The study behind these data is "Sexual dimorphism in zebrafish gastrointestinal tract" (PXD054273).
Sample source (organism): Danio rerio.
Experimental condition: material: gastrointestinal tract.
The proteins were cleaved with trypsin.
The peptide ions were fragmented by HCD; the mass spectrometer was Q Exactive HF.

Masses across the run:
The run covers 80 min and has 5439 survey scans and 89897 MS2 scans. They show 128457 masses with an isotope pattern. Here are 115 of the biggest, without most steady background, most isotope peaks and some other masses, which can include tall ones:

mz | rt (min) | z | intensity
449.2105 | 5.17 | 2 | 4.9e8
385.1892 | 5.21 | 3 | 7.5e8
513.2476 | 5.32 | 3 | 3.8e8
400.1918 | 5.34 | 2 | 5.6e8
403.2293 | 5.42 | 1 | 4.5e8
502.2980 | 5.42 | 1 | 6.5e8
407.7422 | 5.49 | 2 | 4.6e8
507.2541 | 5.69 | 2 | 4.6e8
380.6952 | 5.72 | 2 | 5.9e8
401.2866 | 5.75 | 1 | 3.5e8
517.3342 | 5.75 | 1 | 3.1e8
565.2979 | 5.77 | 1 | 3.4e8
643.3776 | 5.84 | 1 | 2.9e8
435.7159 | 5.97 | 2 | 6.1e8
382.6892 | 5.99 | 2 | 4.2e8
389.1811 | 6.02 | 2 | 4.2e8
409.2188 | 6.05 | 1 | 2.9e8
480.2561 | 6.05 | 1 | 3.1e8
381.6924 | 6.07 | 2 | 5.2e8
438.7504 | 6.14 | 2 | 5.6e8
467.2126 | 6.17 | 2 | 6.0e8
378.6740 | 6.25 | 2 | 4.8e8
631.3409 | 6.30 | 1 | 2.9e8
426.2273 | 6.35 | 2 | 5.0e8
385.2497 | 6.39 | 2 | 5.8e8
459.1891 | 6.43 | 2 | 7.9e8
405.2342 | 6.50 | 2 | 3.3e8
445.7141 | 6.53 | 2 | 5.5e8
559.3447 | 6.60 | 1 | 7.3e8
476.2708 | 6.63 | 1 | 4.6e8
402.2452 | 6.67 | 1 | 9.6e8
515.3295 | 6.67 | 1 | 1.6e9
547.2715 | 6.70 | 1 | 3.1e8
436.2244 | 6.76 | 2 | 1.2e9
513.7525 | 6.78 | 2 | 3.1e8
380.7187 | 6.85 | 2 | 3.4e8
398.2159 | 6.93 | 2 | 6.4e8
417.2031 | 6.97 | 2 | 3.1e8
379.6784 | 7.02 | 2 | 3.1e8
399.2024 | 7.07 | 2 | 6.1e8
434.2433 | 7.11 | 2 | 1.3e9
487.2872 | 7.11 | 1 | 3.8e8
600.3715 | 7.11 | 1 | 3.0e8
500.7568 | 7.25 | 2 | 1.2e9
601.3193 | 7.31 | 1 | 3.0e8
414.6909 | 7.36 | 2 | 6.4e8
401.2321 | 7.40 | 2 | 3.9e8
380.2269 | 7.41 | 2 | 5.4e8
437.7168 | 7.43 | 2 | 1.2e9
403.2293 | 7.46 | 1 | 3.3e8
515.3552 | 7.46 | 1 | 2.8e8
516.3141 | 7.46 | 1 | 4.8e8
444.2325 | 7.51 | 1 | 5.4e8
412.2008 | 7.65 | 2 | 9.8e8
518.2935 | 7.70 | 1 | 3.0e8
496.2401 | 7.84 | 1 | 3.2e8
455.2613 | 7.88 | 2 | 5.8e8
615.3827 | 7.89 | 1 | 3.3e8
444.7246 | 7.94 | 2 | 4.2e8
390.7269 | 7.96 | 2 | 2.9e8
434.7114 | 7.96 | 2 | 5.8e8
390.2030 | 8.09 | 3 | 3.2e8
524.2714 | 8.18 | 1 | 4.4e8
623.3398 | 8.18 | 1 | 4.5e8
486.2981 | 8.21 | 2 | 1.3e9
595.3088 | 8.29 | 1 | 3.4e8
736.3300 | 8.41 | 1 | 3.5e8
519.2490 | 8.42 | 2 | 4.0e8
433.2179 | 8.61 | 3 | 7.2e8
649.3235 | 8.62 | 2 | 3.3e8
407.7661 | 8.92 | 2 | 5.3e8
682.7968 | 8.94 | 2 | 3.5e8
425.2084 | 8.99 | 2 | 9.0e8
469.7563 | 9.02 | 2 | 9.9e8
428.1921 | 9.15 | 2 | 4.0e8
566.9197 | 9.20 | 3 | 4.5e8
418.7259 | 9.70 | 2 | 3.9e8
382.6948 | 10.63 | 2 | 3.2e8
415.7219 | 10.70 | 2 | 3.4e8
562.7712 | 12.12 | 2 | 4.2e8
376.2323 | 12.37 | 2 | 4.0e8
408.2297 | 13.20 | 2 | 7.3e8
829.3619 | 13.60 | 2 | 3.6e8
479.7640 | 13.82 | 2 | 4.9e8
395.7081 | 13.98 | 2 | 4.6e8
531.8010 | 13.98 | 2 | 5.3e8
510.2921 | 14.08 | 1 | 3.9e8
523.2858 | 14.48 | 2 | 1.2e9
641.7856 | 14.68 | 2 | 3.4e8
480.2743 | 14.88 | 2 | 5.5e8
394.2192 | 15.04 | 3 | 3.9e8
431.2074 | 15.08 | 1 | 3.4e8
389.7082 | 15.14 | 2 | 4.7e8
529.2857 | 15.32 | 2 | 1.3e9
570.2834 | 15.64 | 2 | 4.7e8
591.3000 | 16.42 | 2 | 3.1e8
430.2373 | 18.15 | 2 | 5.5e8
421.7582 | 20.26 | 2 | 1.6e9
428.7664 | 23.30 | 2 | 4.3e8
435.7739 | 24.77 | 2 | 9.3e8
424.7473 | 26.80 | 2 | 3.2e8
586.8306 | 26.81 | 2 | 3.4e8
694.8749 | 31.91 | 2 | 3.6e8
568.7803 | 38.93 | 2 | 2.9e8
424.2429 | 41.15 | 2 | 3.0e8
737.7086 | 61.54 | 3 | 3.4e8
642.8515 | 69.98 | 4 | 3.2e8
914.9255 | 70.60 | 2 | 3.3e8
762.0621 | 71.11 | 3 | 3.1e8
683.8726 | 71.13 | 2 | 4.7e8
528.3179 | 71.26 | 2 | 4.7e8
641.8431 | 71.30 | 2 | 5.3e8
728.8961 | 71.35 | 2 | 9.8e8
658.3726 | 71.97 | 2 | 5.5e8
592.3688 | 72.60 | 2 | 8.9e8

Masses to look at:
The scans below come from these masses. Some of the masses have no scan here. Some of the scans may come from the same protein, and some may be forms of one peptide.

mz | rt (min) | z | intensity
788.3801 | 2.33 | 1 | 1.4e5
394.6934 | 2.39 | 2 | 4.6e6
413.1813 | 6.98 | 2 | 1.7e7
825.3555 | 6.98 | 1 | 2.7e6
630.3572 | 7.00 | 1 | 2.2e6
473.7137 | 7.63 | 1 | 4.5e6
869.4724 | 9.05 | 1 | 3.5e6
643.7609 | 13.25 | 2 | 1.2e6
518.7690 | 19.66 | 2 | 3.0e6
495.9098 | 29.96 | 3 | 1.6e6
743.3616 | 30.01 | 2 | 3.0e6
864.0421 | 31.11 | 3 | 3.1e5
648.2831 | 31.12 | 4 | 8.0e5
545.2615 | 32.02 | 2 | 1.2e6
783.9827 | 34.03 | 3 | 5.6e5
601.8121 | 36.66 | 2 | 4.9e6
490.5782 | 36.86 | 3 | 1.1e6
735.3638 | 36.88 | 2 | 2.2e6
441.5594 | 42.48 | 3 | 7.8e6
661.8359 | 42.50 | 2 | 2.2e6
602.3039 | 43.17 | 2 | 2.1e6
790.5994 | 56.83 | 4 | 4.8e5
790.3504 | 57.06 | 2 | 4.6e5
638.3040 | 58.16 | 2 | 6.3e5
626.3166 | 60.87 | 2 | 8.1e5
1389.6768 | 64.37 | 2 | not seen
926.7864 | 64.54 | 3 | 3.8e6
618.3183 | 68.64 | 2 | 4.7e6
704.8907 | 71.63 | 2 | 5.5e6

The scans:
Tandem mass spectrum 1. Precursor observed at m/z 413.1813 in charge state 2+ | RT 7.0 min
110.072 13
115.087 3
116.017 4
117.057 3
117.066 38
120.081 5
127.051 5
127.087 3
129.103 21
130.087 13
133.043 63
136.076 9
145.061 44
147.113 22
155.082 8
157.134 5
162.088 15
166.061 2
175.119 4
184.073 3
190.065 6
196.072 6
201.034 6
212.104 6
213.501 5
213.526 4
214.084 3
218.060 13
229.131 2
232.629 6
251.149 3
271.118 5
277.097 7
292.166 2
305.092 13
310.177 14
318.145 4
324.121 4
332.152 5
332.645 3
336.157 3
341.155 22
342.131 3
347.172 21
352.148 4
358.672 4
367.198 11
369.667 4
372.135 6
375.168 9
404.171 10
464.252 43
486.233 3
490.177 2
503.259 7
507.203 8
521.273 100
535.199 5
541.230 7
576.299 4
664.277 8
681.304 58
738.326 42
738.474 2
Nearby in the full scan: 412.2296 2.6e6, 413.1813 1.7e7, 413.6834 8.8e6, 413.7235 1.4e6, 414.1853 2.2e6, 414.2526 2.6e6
Annotated peaks:
147.113	y1
310.177	y2
367.198	y3
464.252	y4
232.629	y4^2+
521.273	y5
681.304	y6
341.155	y6^2+
738.326	y7
369.667	y7^2+
145.061	b2
305.092	b3
129.103	y1-18
130.087	y1-17
292.166	y2-18
664.277	y6-17
332.645	y6-17^2+
127.051	b2-18
117.066	a2
277.097	a3
127.087	internal GP-28
155.082	internal GP
190.065	internal GC[Carbamidomethyl]-28
212.104	internal GPG
218.060	internal GC[Carbamidomethyl]
318.145	internal PGY
372.135	internal GC[Carbamidomethyl]GP
375.168	internal GPGY
133.043	imm C(cam)
136.076	imm Y
Suggested sequence: SGC[Carbamidomethyl]GPGYK
Confidence in the match: 99%
Protein: Methanethiol oxidase (selenbp1, Q6PHD9)

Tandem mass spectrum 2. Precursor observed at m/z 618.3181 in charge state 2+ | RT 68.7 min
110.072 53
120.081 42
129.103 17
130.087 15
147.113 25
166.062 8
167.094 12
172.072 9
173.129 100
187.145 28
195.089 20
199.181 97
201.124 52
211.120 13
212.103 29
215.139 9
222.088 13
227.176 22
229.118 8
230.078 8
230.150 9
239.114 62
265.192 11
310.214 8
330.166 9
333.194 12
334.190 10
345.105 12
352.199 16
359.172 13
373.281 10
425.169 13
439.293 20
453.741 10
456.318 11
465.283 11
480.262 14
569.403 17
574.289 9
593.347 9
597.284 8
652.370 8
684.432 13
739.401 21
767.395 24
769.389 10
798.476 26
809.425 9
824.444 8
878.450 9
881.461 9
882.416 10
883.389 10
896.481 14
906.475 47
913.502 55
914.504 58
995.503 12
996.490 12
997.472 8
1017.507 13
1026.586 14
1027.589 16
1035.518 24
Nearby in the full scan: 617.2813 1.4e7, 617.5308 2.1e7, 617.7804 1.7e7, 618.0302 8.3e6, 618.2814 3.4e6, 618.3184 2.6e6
Annotated peaks:
147.113	y1
333.194	y2
480.262	y3
593.347	y4
809.425	y6
906.475	y7
453.741	y7^2+
1035.518	y8
201.124	b2
330.166	b3
129.103	y1-18
130.087	y1-17
1017.507	y8-18
173.129	a2
574.289	internal PTDLF
120.081	imm F
Suggested sequence: TVEPTDLFWK
Confidence in the match: 99%
Protein: Methanethiol oxidase (selenbp1, Q6PHD9)

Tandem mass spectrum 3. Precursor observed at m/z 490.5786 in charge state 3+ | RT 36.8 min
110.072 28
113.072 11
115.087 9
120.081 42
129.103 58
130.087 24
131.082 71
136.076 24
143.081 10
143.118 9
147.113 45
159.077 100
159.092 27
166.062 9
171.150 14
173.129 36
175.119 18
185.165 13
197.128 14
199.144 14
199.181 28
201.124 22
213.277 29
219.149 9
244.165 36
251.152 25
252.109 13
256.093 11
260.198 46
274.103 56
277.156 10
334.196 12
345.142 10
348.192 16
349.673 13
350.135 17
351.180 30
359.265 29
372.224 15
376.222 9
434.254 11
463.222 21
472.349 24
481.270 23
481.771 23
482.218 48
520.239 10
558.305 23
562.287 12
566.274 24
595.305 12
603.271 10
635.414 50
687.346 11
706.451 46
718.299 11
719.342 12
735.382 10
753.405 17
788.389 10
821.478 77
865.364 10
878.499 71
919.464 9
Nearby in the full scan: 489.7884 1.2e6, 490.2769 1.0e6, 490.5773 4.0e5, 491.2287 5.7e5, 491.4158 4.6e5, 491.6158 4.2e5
Annotated peaks:
147.113	y1
244.165	y2
372.224	y4
558.305	y5
687.346	y6
788.389	y7
252.109	b2
351.180	b3
482.218	b4
595.305	b5
129.103	y1-18
130.087	y1-17
110.072	imm H
159.092	imm W
Suggested sequence: HNVMISTEWGAPK
Confidence in the match: 99%
Protein: Methanethiol oxidase (selenbp1, Q6PHD9)

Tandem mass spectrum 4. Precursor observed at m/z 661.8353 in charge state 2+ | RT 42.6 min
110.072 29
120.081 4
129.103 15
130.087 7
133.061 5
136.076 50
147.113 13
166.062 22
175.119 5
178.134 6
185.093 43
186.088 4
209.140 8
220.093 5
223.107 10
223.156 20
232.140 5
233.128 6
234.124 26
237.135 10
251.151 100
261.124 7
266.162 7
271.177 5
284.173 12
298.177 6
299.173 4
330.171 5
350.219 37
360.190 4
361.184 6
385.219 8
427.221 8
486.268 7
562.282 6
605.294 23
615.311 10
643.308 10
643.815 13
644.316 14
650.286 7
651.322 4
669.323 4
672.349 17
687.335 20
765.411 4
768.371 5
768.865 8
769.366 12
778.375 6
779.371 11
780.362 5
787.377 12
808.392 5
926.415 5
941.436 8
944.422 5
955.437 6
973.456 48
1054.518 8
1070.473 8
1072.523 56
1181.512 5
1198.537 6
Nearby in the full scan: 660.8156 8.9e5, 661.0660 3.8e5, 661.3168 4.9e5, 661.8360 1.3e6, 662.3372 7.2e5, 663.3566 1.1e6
Annotated peaks:
147.113	y1
284.173	y2
385.219	y3
486.268	y4
672.349	y5
787.377	y6
973.456	y7
1072.523	y8
605.294	y9^2+
251.151	b2
350.219	b3
651.322	b5
129.103	y1-18
130.087	y1-17
266.162	y2-18
769.366	y6-18
955.437	y7-18
1054.518	y8-18
223.156	a2
209.140	internal HV-28
237.135	internal HV
110.072	imm H
Suggested sequence: LHVWDWTTHK
Confidence in the match: 99%
Protein: Methanethiol oxidase (selenbp1, Q6PHD9)

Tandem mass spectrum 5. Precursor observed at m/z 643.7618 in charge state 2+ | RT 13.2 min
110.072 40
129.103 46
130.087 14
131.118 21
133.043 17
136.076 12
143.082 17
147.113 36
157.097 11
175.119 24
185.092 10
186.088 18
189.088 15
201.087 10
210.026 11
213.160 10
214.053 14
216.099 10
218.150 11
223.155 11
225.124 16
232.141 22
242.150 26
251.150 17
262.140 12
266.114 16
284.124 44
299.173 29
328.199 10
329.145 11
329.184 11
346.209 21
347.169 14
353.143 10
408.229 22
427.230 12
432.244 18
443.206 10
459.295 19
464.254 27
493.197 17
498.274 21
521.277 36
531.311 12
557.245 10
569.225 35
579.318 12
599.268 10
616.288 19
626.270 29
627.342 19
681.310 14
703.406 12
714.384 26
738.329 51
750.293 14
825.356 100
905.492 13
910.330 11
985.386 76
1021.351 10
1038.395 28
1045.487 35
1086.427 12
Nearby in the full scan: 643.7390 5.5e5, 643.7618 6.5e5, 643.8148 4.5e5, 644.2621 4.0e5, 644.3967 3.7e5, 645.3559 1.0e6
Compared with scan 1, this peptide measures about 461.16 Da heavier. Recurring here: scan 1's y1, y4, y5, y6 and y7.
Annotated peaks:
147.113	y1
464.254	y4
521.277	y5
681.310	y6
738.329	y7
825.356	y8
985.386	y9
493.197	y9^2+
1086.427	y10
201.087	b2
129.103	y1-18
130.087	y1-17
284.124	b3-18
133.043	imm C(cam)
136.076	imm Y
Suggested sequence: [Acetyl]-ASTC[Carbamidomethyl]SGC[Carbamidomethyl]GPGYK
Confidence in the match: 99%
Protein: Methanethiol oxidase (selenbp1, Q6PHD9)

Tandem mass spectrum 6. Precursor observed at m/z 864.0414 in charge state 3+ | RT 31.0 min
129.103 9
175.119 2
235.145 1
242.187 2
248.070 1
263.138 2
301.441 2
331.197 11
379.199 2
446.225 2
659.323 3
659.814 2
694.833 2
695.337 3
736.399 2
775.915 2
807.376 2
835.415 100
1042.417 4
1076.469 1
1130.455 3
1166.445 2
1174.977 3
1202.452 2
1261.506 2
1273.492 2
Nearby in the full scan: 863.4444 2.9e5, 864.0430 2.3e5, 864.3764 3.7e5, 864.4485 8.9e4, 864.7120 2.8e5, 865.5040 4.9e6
Annotated peaks:
331.197	y3
446.225	y4
1042.417	y9
1202.452	y10
1273.492	y11
1174.977	y20^2+
242.187	b2
736.399	b6
659.323	b11^2+
694.833	b12^2+
1130.455	b19^2+
129.103	y1-18
1166.445	y20-17^2+
695.337	b12^2+ M+1
Suggested sequence: LKDELHHSGWNAC[Carbamidomethyl]SSC[Carbamidomethyl]FDDPSK
Confidence in the match: 90%
Protein: Methanethiol oxidase (selenbp1, Q6PHD9)

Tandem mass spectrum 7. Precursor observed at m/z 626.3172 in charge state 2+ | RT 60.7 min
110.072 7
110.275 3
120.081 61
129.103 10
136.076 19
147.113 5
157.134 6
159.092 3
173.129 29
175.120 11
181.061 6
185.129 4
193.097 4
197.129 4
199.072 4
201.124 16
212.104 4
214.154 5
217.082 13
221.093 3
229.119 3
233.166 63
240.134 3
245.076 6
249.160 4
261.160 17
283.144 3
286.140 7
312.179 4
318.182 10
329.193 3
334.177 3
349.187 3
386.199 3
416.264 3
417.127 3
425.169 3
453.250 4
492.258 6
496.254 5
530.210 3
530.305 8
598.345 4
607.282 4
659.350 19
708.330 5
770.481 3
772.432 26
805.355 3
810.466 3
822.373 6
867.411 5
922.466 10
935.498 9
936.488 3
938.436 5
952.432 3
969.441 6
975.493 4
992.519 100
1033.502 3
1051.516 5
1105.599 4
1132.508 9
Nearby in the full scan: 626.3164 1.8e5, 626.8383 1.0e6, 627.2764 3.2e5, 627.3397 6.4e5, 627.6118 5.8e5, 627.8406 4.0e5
Compared with scan 2, this peptide measures about 16.00 Da heavier. Shared peaks include scan 2's b2 and y1. Moved by the same mass: scan 2's y2 to 349.187, y3 to 496.254, y7 to 922.466, y8 to 1051.516.
Annotated peaks:
147.113	y1
349.187	y2
496.254	y3
922.466	y7
1051.516	y8
201.124	b2
129.103	y1-18
1033.502	y8-18
173.129	a2
120.081	imm F
159.092	imm W
Suggested sequence: TVEPTDLFW[Oxidation]K
Confidence in the match: 65%
Protein: Methanethiol oxidase (selenbp1, Q6PHD9), if the peptide is right

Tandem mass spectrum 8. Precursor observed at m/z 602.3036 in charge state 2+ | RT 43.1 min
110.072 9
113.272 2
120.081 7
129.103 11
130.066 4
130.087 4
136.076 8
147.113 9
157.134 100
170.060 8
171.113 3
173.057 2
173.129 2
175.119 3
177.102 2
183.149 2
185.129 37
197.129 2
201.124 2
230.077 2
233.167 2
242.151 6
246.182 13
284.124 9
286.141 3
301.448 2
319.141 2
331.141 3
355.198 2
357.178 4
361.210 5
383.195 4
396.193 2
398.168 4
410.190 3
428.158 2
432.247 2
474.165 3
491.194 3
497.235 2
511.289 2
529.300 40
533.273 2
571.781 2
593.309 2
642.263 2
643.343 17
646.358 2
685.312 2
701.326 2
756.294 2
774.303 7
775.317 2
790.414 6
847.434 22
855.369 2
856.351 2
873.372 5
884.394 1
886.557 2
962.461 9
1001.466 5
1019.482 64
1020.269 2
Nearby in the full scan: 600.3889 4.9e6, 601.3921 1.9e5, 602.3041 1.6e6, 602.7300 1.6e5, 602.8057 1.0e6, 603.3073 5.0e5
Annotated peaks:
147.113	y1
246.182	y2
361.210	y3
432.247	y4
529.300	y5
643.343	y6
790.414	y7
847.434	y8
962.461	y9
1019.482	y10
185.129	b2
242.151	b3
357.178	b4
129.103	y1-18
130.087	y1-17
511.289	y5-18
1001.466	y10-18
396.193	b5-18
157.134	a2
171.113	internal LG
173.057	internal GN[Deamidated]
230.077	internal GN[Deamidated]G
284.124	internal PAD
286.141	internal LGN[Deamidated]
319.141	internal GFN
383.195	internal PADV
398.168	internal NPAD
120.081	imm F
Suggested sequence: ALGN[Deamidated]GFNPADVK
Confidence in the match: 99%
Protein: Methanethiol oxidase (selenbp1, Q6PHD9)

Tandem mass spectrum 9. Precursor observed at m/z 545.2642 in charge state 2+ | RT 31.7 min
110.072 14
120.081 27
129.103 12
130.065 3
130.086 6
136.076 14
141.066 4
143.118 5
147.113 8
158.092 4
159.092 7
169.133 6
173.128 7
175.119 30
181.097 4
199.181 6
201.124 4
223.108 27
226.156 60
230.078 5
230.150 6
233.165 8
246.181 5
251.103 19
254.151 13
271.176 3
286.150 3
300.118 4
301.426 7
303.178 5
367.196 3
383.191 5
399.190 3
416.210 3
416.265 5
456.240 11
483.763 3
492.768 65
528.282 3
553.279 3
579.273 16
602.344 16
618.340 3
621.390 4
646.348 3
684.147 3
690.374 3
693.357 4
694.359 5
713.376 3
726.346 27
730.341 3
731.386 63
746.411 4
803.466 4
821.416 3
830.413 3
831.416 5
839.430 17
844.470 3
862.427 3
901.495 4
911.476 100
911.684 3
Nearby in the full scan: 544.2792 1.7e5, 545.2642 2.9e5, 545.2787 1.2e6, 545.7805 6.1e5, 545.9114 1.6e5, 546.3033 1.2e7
Annotated peaks:
175.119	y1
579.273	y5
726.346	y6
839.430	y7
251.103	b2
158.092	y1-17
821.416	y7-18
223.108	a2
120.081	imm F
136.076	imm Y
Suggested sequence: SYLFTESSR
Confidence in the match: 98%
Protein: Carboxylic ester hydrolase (cel.1, Q7SXC0)

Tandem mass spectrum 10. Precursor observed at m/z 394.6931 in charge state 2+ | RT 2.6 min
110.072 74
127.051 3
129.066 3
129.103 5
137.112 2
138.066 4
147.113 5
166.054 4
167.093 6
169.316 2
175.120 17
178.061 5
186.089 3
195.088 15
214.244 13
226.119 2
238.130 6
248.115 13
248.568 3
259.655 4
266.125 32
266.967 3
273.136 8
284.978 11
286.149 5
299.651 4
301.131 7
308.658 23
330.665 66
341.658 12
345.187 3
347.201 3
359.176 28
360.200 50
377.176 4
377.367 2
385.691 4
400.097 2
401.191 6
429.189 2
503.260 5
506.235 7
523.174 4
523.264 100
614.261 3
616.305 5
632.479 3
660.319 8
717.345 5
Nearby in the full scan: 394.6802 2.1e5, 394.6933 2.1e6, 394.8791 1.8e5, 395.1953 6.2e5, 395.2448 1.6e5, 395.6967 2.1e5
Annotated peaks:
175.120	y1
360.200	y3
523.264	y4
660.319	y5
330.665	y5^2+
717.345	y6
359.176	y6^2+
129.066	b2
266.125	b3
429.189	b4
286.149	y2-17
506.235	y4-17
248.115	b3-18
238.130	a3
385.691	parent-18^2+
167.093	internal GH-28
186.089	internal GQ
195.088	internal GH
273.136	internal HY-28
301.131	internal HY
110.072	imm H
Suggested sequence: AGHYGQR
Confidence in the match: 99%
Protein: Methanethiol oxidase (selenbp1, Q6PHD9)

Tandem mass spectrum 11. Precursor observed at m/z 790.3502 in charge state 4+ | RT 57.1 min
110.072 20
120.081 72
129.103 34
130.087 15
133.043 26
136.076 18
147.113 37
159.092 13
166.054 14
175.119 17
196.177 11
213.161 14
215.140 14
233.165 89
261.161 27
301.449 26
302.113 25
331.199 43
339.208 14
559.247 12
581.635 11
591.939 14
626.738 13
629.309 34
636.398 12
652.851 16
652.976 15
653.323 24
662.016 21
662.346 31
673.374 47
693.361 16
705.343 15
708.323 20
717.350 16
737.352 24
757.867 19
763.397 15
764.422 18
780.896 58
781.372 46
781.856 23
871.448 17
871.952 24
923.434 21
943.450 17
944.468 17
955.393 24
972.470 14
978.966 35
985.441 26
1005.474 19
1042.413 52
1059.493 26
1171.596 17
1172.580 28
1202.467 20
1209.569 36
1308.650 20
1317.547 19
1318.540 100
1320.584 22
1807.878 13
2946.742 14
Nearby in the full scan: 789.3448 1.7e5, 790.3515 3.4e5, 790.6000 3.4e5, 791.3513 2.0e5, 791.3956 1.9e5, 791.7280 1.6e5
Compared with scan 6, this peptide measures about 568.27 Da heavier. Shared peaks include scan 6's y3, y9 and y10. Moved by the same mass, divided by the ion's charge: scan 6's b11^2+ to 943.450 (b16^2+ here), b12^2+ to 978.966 (b17^2+ here).
Annotated peaks:
147.113	y1
331.199	y3
708.323	y6
955.393	y8
1042.413	y9
1202.467	y10
943.450	b16^2+
629.309	b16^3+
978.966	b17^2+
652.976	b17^3+
129.103	y1-18
130.087	y1-17
110.072	imm H
120.081	imm F
133.043	imm C(cam)
159.092	imm W
Suggested sequence: LPM[Oxidation]PNLKDELHHSGWNAC[Carbamidomethyl]SSC[Carbamidomethyl]FDDPSK
Confidence in the match: 90%
Protein: Methanethiol oxidase (selenbp1, Q6PHD9)

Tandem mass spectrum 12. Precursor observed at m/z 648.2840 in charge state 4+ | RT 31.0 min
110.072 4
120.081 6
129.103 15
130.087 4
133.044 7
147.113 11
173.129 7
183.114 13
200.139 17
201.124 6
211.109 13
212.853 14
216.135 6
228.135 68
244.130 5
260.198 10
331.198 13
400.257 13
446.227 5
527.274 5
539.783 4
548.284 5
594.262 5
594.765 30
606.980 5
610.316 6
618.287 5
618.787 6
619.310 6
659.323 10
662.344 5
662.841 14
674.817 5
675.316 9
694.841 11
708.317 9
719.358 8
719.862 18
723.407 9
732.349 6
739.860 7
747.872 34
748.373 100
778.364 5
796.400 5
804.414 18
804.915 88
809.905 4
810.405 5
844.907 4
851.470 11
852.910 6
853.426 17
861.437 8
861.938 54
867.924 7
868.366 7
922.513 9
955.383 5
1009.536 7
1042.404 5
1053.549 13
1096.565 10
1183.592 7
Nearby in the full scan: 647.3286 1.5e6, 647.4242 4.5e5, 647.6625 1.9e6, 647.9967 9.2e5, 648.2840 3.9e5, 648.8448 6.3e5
Same neutral mass as scan 6, in a different charge state and at about the same time. Shared peaks include scan 6's b11^2+, b12^2+, y3, y4 and y9.
Annotated peaks:
147.113	y1
331.198	y3
446.227	y4
708.317	y6
868.366	y7
955.383	y8
1042.404	y9
659.323	b11^2+
694.841	b12^2+
129.103	y1-18
130.087	y1-17
216.135	y2-18
110.072	imm H
120.081	imm F
133.044	imm C(cam)
Suggested sequence: LKDELHHSGWNAC[Carbamidomethyl]SSC[Carbamidomethyl]FDDPSK
Confidence in the match: 90%
Protein: Methanethiol oxidase (selenbp1, Q6PHD9)

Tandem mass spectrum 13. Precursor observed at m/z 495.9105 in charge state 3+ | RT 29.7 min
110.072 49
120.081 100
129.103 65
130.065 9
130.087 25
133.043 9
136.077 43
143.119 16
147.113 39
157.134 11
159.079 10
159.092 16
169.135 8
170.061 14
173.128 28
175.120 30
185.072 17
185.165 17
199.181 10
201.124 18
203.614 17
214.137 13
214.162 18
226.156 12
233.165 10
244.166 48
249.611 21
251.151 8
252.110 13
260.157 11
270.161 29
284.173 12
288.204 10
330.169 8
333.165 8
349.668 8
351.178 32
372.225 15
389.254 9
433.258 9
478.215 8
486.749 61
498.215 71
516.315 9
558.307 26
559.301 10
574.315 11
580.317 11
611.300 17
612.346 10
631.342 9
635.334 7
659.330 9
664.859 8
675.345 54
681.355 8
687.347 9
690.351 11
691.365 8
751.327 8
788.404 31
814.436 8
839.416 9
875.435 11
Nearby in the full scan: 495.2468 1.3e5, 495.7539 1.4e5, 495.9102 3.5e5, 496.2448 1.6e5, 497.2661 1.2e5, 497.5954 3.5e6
Compared with scan 3, the neutral mass is about 16.00 Da heavier. The peaks in common include scan 3's b2, b3, y1, y2, y4, y5, y6 and y7. Moved by the same mass: that scan's b4 to 498.215, b5 to 611.300.
Annotated peaks:
147.113	y1
244.166	y2
372.225	y4
558.307	y5
687.347	y6
788.404	y7
875.435	y8
252.110	b2
351.178	b3
498.215	b4
249.611	b4^2+
611.300	b5
349.668	b6^2+
129.103	y1-18
130.087	y1-17
226.156	y2-18
333.165	b3-18
110.072	imm H
159.092	imm W
Suggested sequence: HNVM[Oxidation]ISTEWGAPK
Confidence in the match: 99%
Protein: Methanethiol oxidase (selenbp1, Q6PHD9)

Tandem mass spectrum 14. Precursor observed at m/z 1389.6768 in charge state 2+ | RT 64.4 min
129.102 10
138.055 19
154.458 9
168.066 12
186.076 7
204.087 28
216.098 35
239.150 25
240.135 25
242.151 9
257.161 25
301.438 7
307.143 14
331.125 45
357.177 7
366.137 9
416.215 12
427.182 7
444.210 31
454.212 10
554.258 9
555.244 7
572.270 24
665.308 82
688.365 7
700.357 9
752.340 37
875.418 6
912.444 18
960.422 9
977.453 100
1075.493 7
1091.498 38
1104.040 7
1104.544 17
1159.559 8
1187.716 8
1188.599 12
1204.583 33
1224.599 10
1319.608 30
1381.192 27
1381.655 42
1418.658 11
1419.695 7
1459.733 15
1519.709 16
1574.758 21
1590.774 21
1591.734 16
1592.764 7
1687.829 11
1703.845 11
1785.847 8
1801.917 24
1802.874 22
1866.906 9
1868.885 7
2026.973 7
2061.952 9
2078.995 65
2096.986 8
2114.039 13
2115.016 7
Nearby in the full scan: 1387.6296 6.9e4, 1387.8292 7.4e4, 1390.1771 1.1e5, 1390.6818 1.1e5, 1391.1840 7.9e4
Annotated peaks:
307.143	y2
454.212	y3
665.308	y5
752.340	y6
977.453	y8
1091.498	y9
1204.583	y10
1319.608	y11
1418.658	y12
1519.709	y13
1590.774	y14
1703.845	y15
1866.906	y16
2078.995	y18
1104.040	y19^2+
1224.599	y21^2+
216.098	b2
331.125	b3
444.210	b4
572.270	b5
700.357	b6
912.444	b8
1075.493	b9
1188.599	b10
1459.733	b13
1574.758	b14
1687.829	b15
1801.917	b16
2026.973	b18
2114.039	b19
129.102	y1-18
960.422	y8-17
2061.952	y18-17
1159.559	y20-17^2+
427.182	b4-17
554.258	b5-18
555.244	b5-17
2096.986	b19-17
416.215	a4
242.151	internal IQ
257.161	internal QK
357.177	internal DIQ
1104.544	y19^2+ M+1
Suggested sequence: NTDIQKPDYLATVDINPQSPNFC[Carbamidomethyl]K
Confidence in the match: 99%
Protein: Methanethiol oxidase (selenbp1, Q6PHD9)

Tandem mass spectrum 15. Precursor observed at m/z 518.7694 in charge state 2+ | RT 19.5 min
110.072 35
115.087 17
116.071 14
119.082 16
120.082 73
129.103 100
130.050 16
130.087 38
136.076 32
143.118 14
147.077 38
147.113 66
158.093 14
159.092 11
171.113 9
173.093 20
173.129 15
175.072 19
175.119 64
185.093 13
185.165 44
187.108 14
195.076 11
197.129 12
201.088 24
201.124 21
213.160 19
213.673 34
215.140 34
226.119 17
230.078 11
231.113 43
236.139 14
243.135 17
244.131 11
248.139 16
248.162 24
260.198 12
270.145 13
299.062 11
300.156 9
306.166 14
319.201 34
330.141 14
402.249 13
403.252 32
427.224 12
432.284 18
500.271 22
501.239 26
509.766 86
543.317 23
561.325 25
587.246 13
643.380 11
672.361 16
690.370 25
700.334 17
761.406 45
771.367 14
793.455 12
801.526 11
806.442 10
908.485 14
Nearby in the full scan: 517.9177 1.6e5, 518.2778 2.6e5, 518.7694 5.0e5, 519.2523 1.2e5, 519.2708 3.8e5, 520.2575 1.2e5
Annotated peaks:
147.113	y1
248.162	y2
319.201	y3
432.284	y4
561.325	y5
690.370	y6
761.406	y7
908.485	y8
129.103	y1-18
130.087	y1-17
543.317	y5-18
672.361	y6-18
330.141	b3-17
587.246	b5-18
700.334	b6-18
771.367	b7-18
248.139	a2
509.766	parent-18^2+
120.082	imm F
Suggested sequence: QFAEEIATK
Confidence in the match: 99%
Protein: Carboxylic ester hydrolase (cel.1, Q7SXC0)

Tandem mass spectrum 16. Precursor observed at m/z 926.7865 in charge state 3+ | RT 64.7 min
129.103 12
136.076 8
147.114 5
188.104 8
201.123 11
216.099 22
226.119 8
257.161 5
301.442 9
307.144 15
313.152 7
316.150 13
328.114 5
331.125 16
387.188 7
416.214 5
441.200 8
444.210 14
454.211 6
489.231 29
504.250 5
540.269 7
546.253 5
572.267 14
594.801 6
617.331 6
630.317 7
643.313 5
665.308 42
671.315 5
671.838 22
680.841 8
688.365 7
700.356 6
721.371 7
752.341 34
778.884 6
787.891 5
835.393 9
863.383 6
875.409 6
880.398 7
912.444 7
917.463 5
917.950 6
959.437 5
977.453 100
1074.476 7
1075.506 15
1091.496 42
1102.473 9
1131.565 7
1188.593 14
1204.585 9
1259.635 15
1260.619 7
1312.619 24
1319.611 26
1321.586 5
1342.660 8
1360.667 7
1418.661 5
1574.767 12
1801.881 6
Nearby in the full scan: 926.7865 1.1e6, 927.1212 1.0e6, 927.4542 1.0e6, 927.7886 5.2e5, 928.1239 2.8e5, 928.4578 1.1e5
The same neutral mass as scan 14, in a different charge state and at about the same time. Shared peaks include scan 14's y3, y5, y6, y8, y9, y10, y11 and y12.
Annotated peaks:
147.114	y1
307.144	y2
454.211	y3
665.308	y5
752.341	y6
880.398	y7
977.453	y8
489.231	y8^2+
1091.496	y9
546.253	y9^2+
1204.585	y10
1319.611	y11
1418.661	y12
216.099	b2
331.125	b3
444.210	b4
572.267	b5
700.356	b6
912.444	b8
1075.506	b9
1188.593	b10
594.801	b10^2+
1259.635	b11
630.317	b11^2+
1360.667	b12
680.841	b12^2+
1574.767	b14
787.891	b14^2+
1801.881	b16
129.103	y1-18
863.383	y7-17
959.437	y8-18
1074.476	y9-17
1342.660	b12-18
671.838	b12-18^2+
721.371	b13-18^2+
778.884	b14-18^2+
188.104	a2
416.214	a4
201.123	internal TV
226.119	internal PQ
257.161	internal QK
313.152	internal PQS
316.150	internal TVD
387.188	internal ATVD
504.250	internal KPDY
671.315	internal PQSPNF
136.076	imm Y
Suggested sequence: NTDIQKPDYLATVDINPQSPNFC[Carbamidomethyl]K
Confidence in the match: 99%
Protein: Methanethiol oxidase (selenbp1, Q6PHD9)

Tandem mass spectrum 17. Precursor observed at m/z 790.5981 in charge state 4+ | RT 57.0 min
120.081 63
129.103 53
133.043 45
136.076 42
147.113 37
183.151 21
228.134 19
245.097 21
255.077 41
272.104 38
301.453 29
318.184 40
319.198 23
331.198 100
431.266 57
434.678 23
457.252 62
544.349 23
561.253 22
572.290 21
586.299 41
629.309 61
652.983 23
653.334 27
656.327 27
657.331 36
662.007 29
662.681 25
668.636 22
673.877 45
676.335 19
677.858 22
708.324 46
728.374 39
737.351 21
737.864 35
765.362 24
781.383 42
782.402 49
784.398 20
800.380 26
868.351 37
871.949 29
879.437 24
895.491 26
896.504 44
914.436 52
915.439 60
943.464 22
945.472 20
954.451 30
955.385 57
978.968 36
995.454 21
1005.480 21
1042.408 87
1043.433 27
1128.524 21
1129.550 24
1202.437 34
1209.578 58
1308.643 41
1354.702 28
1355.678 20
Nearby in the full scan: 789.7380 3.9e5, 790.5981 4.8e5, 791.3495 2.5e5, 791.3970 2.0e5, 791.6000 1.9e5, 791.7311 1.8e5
Annotated peaks:
147.113	y1
331.198	y3
561.253	y5
708.324	y6
868.351	y7
434.678	y7^2+
955.385	y8
1042.408	y9
1202.437	y10
943.464	b16^2+
629.309	b16^3+
978.968	b17^2+
652.983	b17^3+
129.103	y1-18
784.398	b14-18^2+
183.151	a2
120.081	imm F
133.043	imm C(cam)
Suggested sequence: LPM[Oxidation]PNLKDELHHSGWNAC[Carbamidomethyl]SSC[Carbamidomethyl]FDDPSK with an M+1 precursor
Confidence in the match: 60%
Alternative assignments: LPMPNLKDELHHSGW[Oxidation]NAC[Carbamidomethyl]SSC[Carbamidomethyl]FDDPSK with an M+1 precursor, 15%; LP[Oxidation]MPNLKDELHHSGWNAC[Carbamidomethyl]SSC[Carbamidomethyl]FDDPSK with an M+1 precursor, 5%; LPMP[Oxidation]NLKDELHHSGWNAC[Carbamidomethyl]SSC[Carbamidomethyl]FDDPSK with an M+1 precursor, 5%
Same sequence; the site is what is uncertain.
Protein: Methanethiol oxidase (selenbp1, Q6PHD9)

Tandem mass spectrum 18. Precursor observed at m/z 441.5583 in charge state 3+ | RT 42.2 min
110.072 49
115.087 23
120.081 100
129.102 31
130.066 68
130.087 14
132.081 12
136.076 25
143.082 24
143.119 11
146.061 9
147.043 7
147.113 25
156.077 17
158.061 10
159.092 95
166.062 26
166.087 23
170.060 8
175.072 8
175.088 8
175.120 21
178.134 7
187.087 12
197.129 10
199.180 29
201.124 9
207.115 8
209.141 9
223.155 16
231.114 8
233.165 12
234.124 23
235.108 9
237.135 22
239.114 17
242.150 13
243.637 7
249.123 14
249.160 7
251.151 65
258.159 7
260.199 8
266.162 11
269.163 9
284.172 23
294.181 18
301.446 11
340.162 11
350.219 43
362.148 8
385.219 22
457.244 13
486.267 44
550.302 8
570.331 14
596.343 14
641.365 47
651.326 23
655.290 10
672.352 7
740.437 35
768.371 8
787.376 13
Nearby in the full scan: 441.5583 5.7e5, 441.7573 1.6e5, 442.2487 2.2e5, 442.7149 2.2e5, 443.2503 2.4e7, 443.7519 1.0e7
Same neutral mass as scan 4, at another charge and at about the same time. Recurring here: scan 4's b3, b5, y1, y2, y3, y4, y5 and y6.
Annotated peaks:
147.113	y1
284.172	y2
385.219	y3
486.267	y4
243.637	y4^2+
672.352	y5
787.376	y6
251.151	b2
350.219	b3
651.326	b5
129.102	y1-18
130.087	y1-17
266.162	y2-18
223.155	a2
340.162	internal TTH
110.072	imm H
159.092	imm W
Suggested sequence: LHVWDWTTHK
Confidence in the match: 99%
Protein: Methanethiol oxidase (selenbp1, Q6PHD9)
Probable co-eluting peptide: AAVALYFK/2 at m/z 441.76, with b2 143.082, b3 242.150, y2 294.181, y3 457.244, y4 570.331, y5 641.365, y6 740.437

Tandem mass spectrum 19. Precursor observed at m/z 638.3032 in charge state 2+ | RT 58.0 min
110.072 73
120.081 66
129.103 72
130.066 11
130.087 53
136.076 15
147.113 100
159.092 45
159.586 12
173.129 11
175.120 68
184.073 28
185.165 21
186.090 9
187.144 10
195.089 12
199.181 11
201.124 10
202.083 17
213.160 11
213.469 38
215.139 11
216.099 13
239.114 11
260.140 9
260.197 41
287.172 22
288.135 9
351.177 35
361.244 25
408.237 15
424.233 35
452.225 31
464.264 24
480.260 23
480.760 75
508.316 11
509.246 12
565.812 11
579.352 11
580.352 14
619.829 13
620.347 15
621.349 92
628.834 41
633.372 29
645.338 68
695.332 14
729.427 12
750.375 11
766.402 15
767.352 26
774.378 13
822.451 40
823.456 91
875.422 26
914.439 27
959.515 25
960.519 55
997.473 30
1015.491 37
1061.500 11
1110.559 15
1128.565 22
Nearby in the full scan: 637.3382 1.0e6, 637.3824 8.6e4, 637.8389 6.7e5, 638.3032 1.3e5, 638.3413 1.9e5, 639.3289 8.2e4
Annotated peaks:
175.120	y1
645.338	y5
774.378	y6
875.422	y7
1061.500	y8
120.081	imm F
159.092	imm W
Suggested sequence: VDWTEPFPER
Confidence in the match: 99%
Protein: Uncharacterized protein dtx3lb.2 isoform X1 (dtx3lb.2, A0AC58GR98)

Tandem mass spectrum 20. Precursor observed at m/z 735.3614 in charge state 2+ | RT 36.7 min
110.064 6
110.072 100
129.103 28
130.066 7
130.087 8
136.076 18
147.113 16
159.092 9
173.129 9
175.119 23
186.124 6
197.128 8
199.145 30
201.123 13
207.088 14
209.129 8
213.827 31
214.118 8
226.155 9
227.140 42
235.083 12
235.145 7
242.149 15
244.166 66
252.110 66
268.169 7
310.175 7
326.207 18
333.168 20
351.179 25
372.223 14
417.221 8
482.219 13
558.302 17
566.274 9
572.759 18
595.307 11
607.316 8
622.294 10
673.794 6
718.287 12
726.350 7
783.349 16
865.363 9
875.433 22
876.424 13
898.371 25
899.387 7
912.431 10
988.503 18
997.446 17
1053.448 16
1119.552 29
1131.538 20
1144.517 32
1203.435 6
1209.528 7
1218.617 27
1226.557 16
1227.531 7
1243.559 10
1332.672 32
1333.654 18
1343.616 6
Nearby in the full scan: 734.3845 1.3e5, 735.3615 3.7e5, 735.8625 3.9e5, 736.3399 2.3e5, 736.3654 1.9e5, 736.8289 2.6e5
Same neutral mass as scan 3, in a different charge state and at about the same time. Recurring here: that scan's b2, b3, b4, b5, y1, y2, y4 and y5.
Annotated peaks:
147.113	y1
244.166	y2
372.223	y4
558.302	y5
875.433	y8
988.503	y9
1119.552	y10
1218.617	y11
1332.672	y12
252.110	b2
351.179	b3
482.219	b4
595.307	b5
912.431	b8
1226.557	b11
129.103	y1-18
130.087	y1-17
226.155	y2-18
227.140	y2-17
235.083	b2-17
333.168	b3-18
1209.528	b11-17
726.350	parent-18^2+
173.129	internal IS-28
186.124	internal NV-28
201.123	internal IS
214.118	internal NV
110.072	imm H
159.092	imm W
Suggested sequence: HNVMISTEWGAPK
Confidence in the match: 99%
Protein: Methanethiol oxidase (selenbp1, Q6PHD9)

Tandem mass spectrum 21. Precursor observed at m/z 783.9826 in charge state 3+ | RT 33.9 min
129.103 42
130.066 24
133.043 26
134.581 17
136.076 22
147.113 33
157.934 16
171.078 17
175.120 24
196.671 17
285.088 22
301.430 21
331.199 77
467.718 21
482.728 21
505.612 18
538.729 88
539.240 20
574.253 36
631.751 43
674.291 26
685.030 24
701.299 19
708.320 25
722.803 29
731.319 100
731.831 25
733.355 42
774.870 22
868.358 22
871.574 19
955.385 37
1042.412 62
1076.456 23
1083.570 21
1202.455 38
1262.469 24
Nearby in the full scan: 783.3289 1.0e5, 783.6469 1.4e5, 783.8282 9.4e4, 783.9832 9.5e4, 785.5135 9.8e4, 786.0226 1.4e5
Annotated peaks:
147.113	y1
331.199	y3
708.320	y6
868.358	y7
955.385	y8
1042.412	y9
1202.455	y10
1076.456	b9
538.729	b9^2+
574.253	b10^2+
129.103	y1-18
701.299	b6-18
133.043	imm C(cam)
Suggested sequence: DELHHSGWNAC[Carbamidomethyl]SSC[Carbamidomethyl]FDDPSK with an M+1 precursor
Confidence in the match: 90%
Protein: Methanethiol oxidase (selenbp1, Q6PHD9)

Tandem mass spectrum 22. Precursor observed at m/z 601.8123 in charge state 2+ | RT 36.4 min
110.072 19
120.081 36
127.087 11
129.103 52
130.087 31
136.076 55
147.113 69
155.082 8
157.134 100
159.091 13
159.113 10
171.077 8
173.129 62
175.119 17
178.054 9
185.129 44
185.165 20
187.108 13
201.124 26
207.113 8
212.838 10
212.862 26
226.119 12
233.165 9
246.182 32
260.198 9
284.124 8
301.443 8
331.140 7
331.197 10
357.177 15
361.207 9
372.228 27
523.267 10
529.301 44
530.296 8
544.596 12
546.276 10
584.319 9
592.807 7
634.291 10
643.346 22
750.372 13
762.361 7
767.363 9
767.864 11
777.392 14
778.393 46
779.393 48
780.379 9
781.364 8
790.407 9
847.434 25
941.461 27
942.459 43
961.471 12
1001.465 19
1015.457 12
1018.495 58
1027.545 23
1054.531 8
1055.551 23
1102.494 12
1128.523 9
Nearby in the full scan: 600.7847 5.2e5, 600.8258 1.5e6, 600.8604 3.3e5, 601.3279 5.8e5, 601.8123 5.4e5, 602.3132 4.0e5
Relative to scan 8, this peptide measures about 0.98 Da lighter. Recurring here: that scan's b2, y1, y2, y3, y5, y6, y7 and y8. Moved by the same mass: that scan's y9 to 961.471, y10 to 1018.495.
Annotated peaks:
147.113	y1
246.182	y2
361.207	y3
529.301	y5
643.346	y6
790.407	y7
847.434	y8
961.471	y9
1018.495	y10
185.129	b2
129.103	y1-18
130.087	y1-17
1001.465	y10-17
157.134	a2
592.807	parent-18^2+
284.124	internal PAD
120.081	imm F
Suggested sequence: ALGNGFNPADVK
Confidence in the match: 99%
Protein: Methanethiol oxidase (selenbp1, Q6PHD9)

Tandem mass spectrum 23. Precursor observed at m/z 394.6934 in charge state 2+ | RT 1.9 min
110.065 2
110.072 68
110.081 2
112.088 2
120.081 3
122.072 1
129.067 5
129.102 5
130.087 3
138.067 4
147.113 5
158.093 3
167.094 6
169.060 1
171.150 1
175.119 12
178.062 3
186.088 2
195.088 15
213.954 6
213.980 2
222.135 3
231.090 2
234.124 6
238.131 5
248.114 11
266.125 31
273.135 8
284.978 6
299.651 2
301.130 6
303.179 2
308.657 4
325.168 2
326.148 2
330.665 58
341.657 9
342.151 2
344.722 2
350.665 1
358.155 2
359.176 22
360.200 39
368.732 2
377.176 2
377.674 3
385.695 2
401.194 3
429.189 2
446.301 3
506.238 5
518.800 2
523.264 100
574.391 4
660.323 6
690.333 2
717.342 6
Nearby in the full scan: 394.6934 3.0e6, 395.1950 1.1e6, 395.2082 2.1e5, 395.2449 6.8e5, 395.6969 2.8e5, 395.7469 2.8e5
Same precursor as scan 10. Recurring here: that scan's b4, y1, y3, y4, y5, y5^2+, y6 and y6^2+.
Annotated peaks:
175.119	y1
303.179	y2
360.200	y3
523.264	y4
660.323	y5
330.665	y5^2+
717.342	y6
359.176	y6^2+
129.067	b2
266.125	b3
429.189	b4
158.093	y1-17
506.238	y4-17
350.665	y6-17^2+
248.114	b3-18
238.131	a3
401.194	a4
167.094	internal GH-28
186.088	internal GQ
195.088	internal GH
273.135	internal HY-28
301.130	internal HY
110.072	imm H
112.088	imm R-17
Suggested sequence: AGHYGQR
Confidence in the match: 99%
Protein: Methanethiol oxidase (selenbp1, Q6PHD9)

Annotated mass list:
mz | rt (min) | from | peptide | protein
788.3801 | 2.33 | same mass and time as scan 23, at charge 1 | AGHYGQR | selenbp1
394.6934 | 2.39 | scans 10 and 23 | AGHYGQR | selenbp1
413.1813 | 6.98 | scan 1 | SGC[Carbamidomethyl]GPGYK | selenbp1
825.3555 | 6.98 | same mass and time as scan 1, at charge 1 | SGC[Carbamidomethyl]GPGYK | selenbp1
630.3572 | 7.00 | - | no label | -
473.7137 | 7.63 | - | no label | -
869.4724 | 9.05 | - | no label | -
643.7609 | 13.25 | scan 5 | [Acetyl]-ASTC[Carbamidomethyl]SGC[Carbamidomethyl]GPGYK | selenbp1
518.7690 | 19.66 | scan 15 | QFAEEIATK | cel.1
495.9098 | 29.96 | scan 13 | HNVM[Oxidation]ISTEWGAPK | selenbp1
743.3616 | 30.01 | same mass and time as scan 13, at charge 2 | HNVM[Oxidation]ISTEWGAPK | selenbp1
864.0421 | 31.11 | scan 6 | LKDELHHSGWNAC[Carbamidomethyl]SSC[Carbamidomethyl]FDDPSK | selenbp1
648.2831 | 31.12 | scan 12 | LKDELHHSGWNAC[Carbamidomethyl]SSC[Carbamidomethyl]FDDPSK | selenbp1
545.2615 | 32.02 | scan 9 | SYLFTESSR | cel.1
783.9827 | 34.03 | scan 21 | DELHHSGWNAC[Carbamidomethyl]SSC[Carbamidomethyl]FDDPSK with an M+1 precursor | selenbp1
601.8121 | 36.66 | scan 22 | ALGNGFNPADVK | selenbp1
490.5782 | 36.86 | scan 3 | HNVMISTEWGAPK | selenbp1
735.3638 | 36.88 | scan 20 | HNVMISTEWGAPK | selenbp1
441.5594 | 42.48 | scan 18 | LHVWDWTTHK | selenbp1
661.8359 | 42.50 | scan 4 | LHVWDWTTHK | selenbp1
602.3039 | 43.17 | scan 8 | ALGN[Deamidated]GFNPADVK | selenbp1
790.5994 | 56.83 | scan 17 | LPM[Oxidation]PNLKDELHHSGWNAC[Carbamidomethyl]SSC[Carbamidomethyl]FDDPSK with an M+1 precursor (site uncertain) | selenbp1
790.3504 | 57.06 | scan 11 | LPM[Oxidation]PNLKDELHHSGWNAC[Carbamidomethyl]SSC[Carbamidomethyl]FDDPSK | selenbp1
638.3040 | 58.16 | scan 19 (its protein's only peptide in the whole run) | VDWTEPFPER | dtx3lb.2 (rests on one peptide)
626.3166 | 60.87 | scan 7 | TVEPTDLFW[Oxidation]K (uncertain) | selenbp1, if the peptide is right
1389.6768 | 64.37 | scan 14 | NTDIQKPDYLATVDINPQSPNFC[Carbamidomethyl]K | selenbp1
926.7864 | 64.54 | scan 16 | NTDIQKPDYLATVDINPQSPNFC[Carbamidomethyl]K | selenbp1
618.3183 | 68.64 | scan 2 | TVEPTDLFWK | selenbp1
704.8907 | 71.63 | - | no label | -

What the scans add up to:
- Scans 1, 2, 3, 4, 5, 6, 8, 10, 11, 12, 13, 14, 16, 17, 18, 20, 21, 22 and 23: 11 peptides of Methanethiol oxidase (selenbp1, Q6PHD9). These scans cover residues 2-13, 35-58, 63-89, 121-130 and 196-237 of its 457 residues. Scan 7 may belong here too.
- Scans 9 and 15: 2 peptides of Carboxylic ester hydrolase (cel.1, Q7SXC0). These scans cover residues 252-260 and 431-439 of its 550 residues.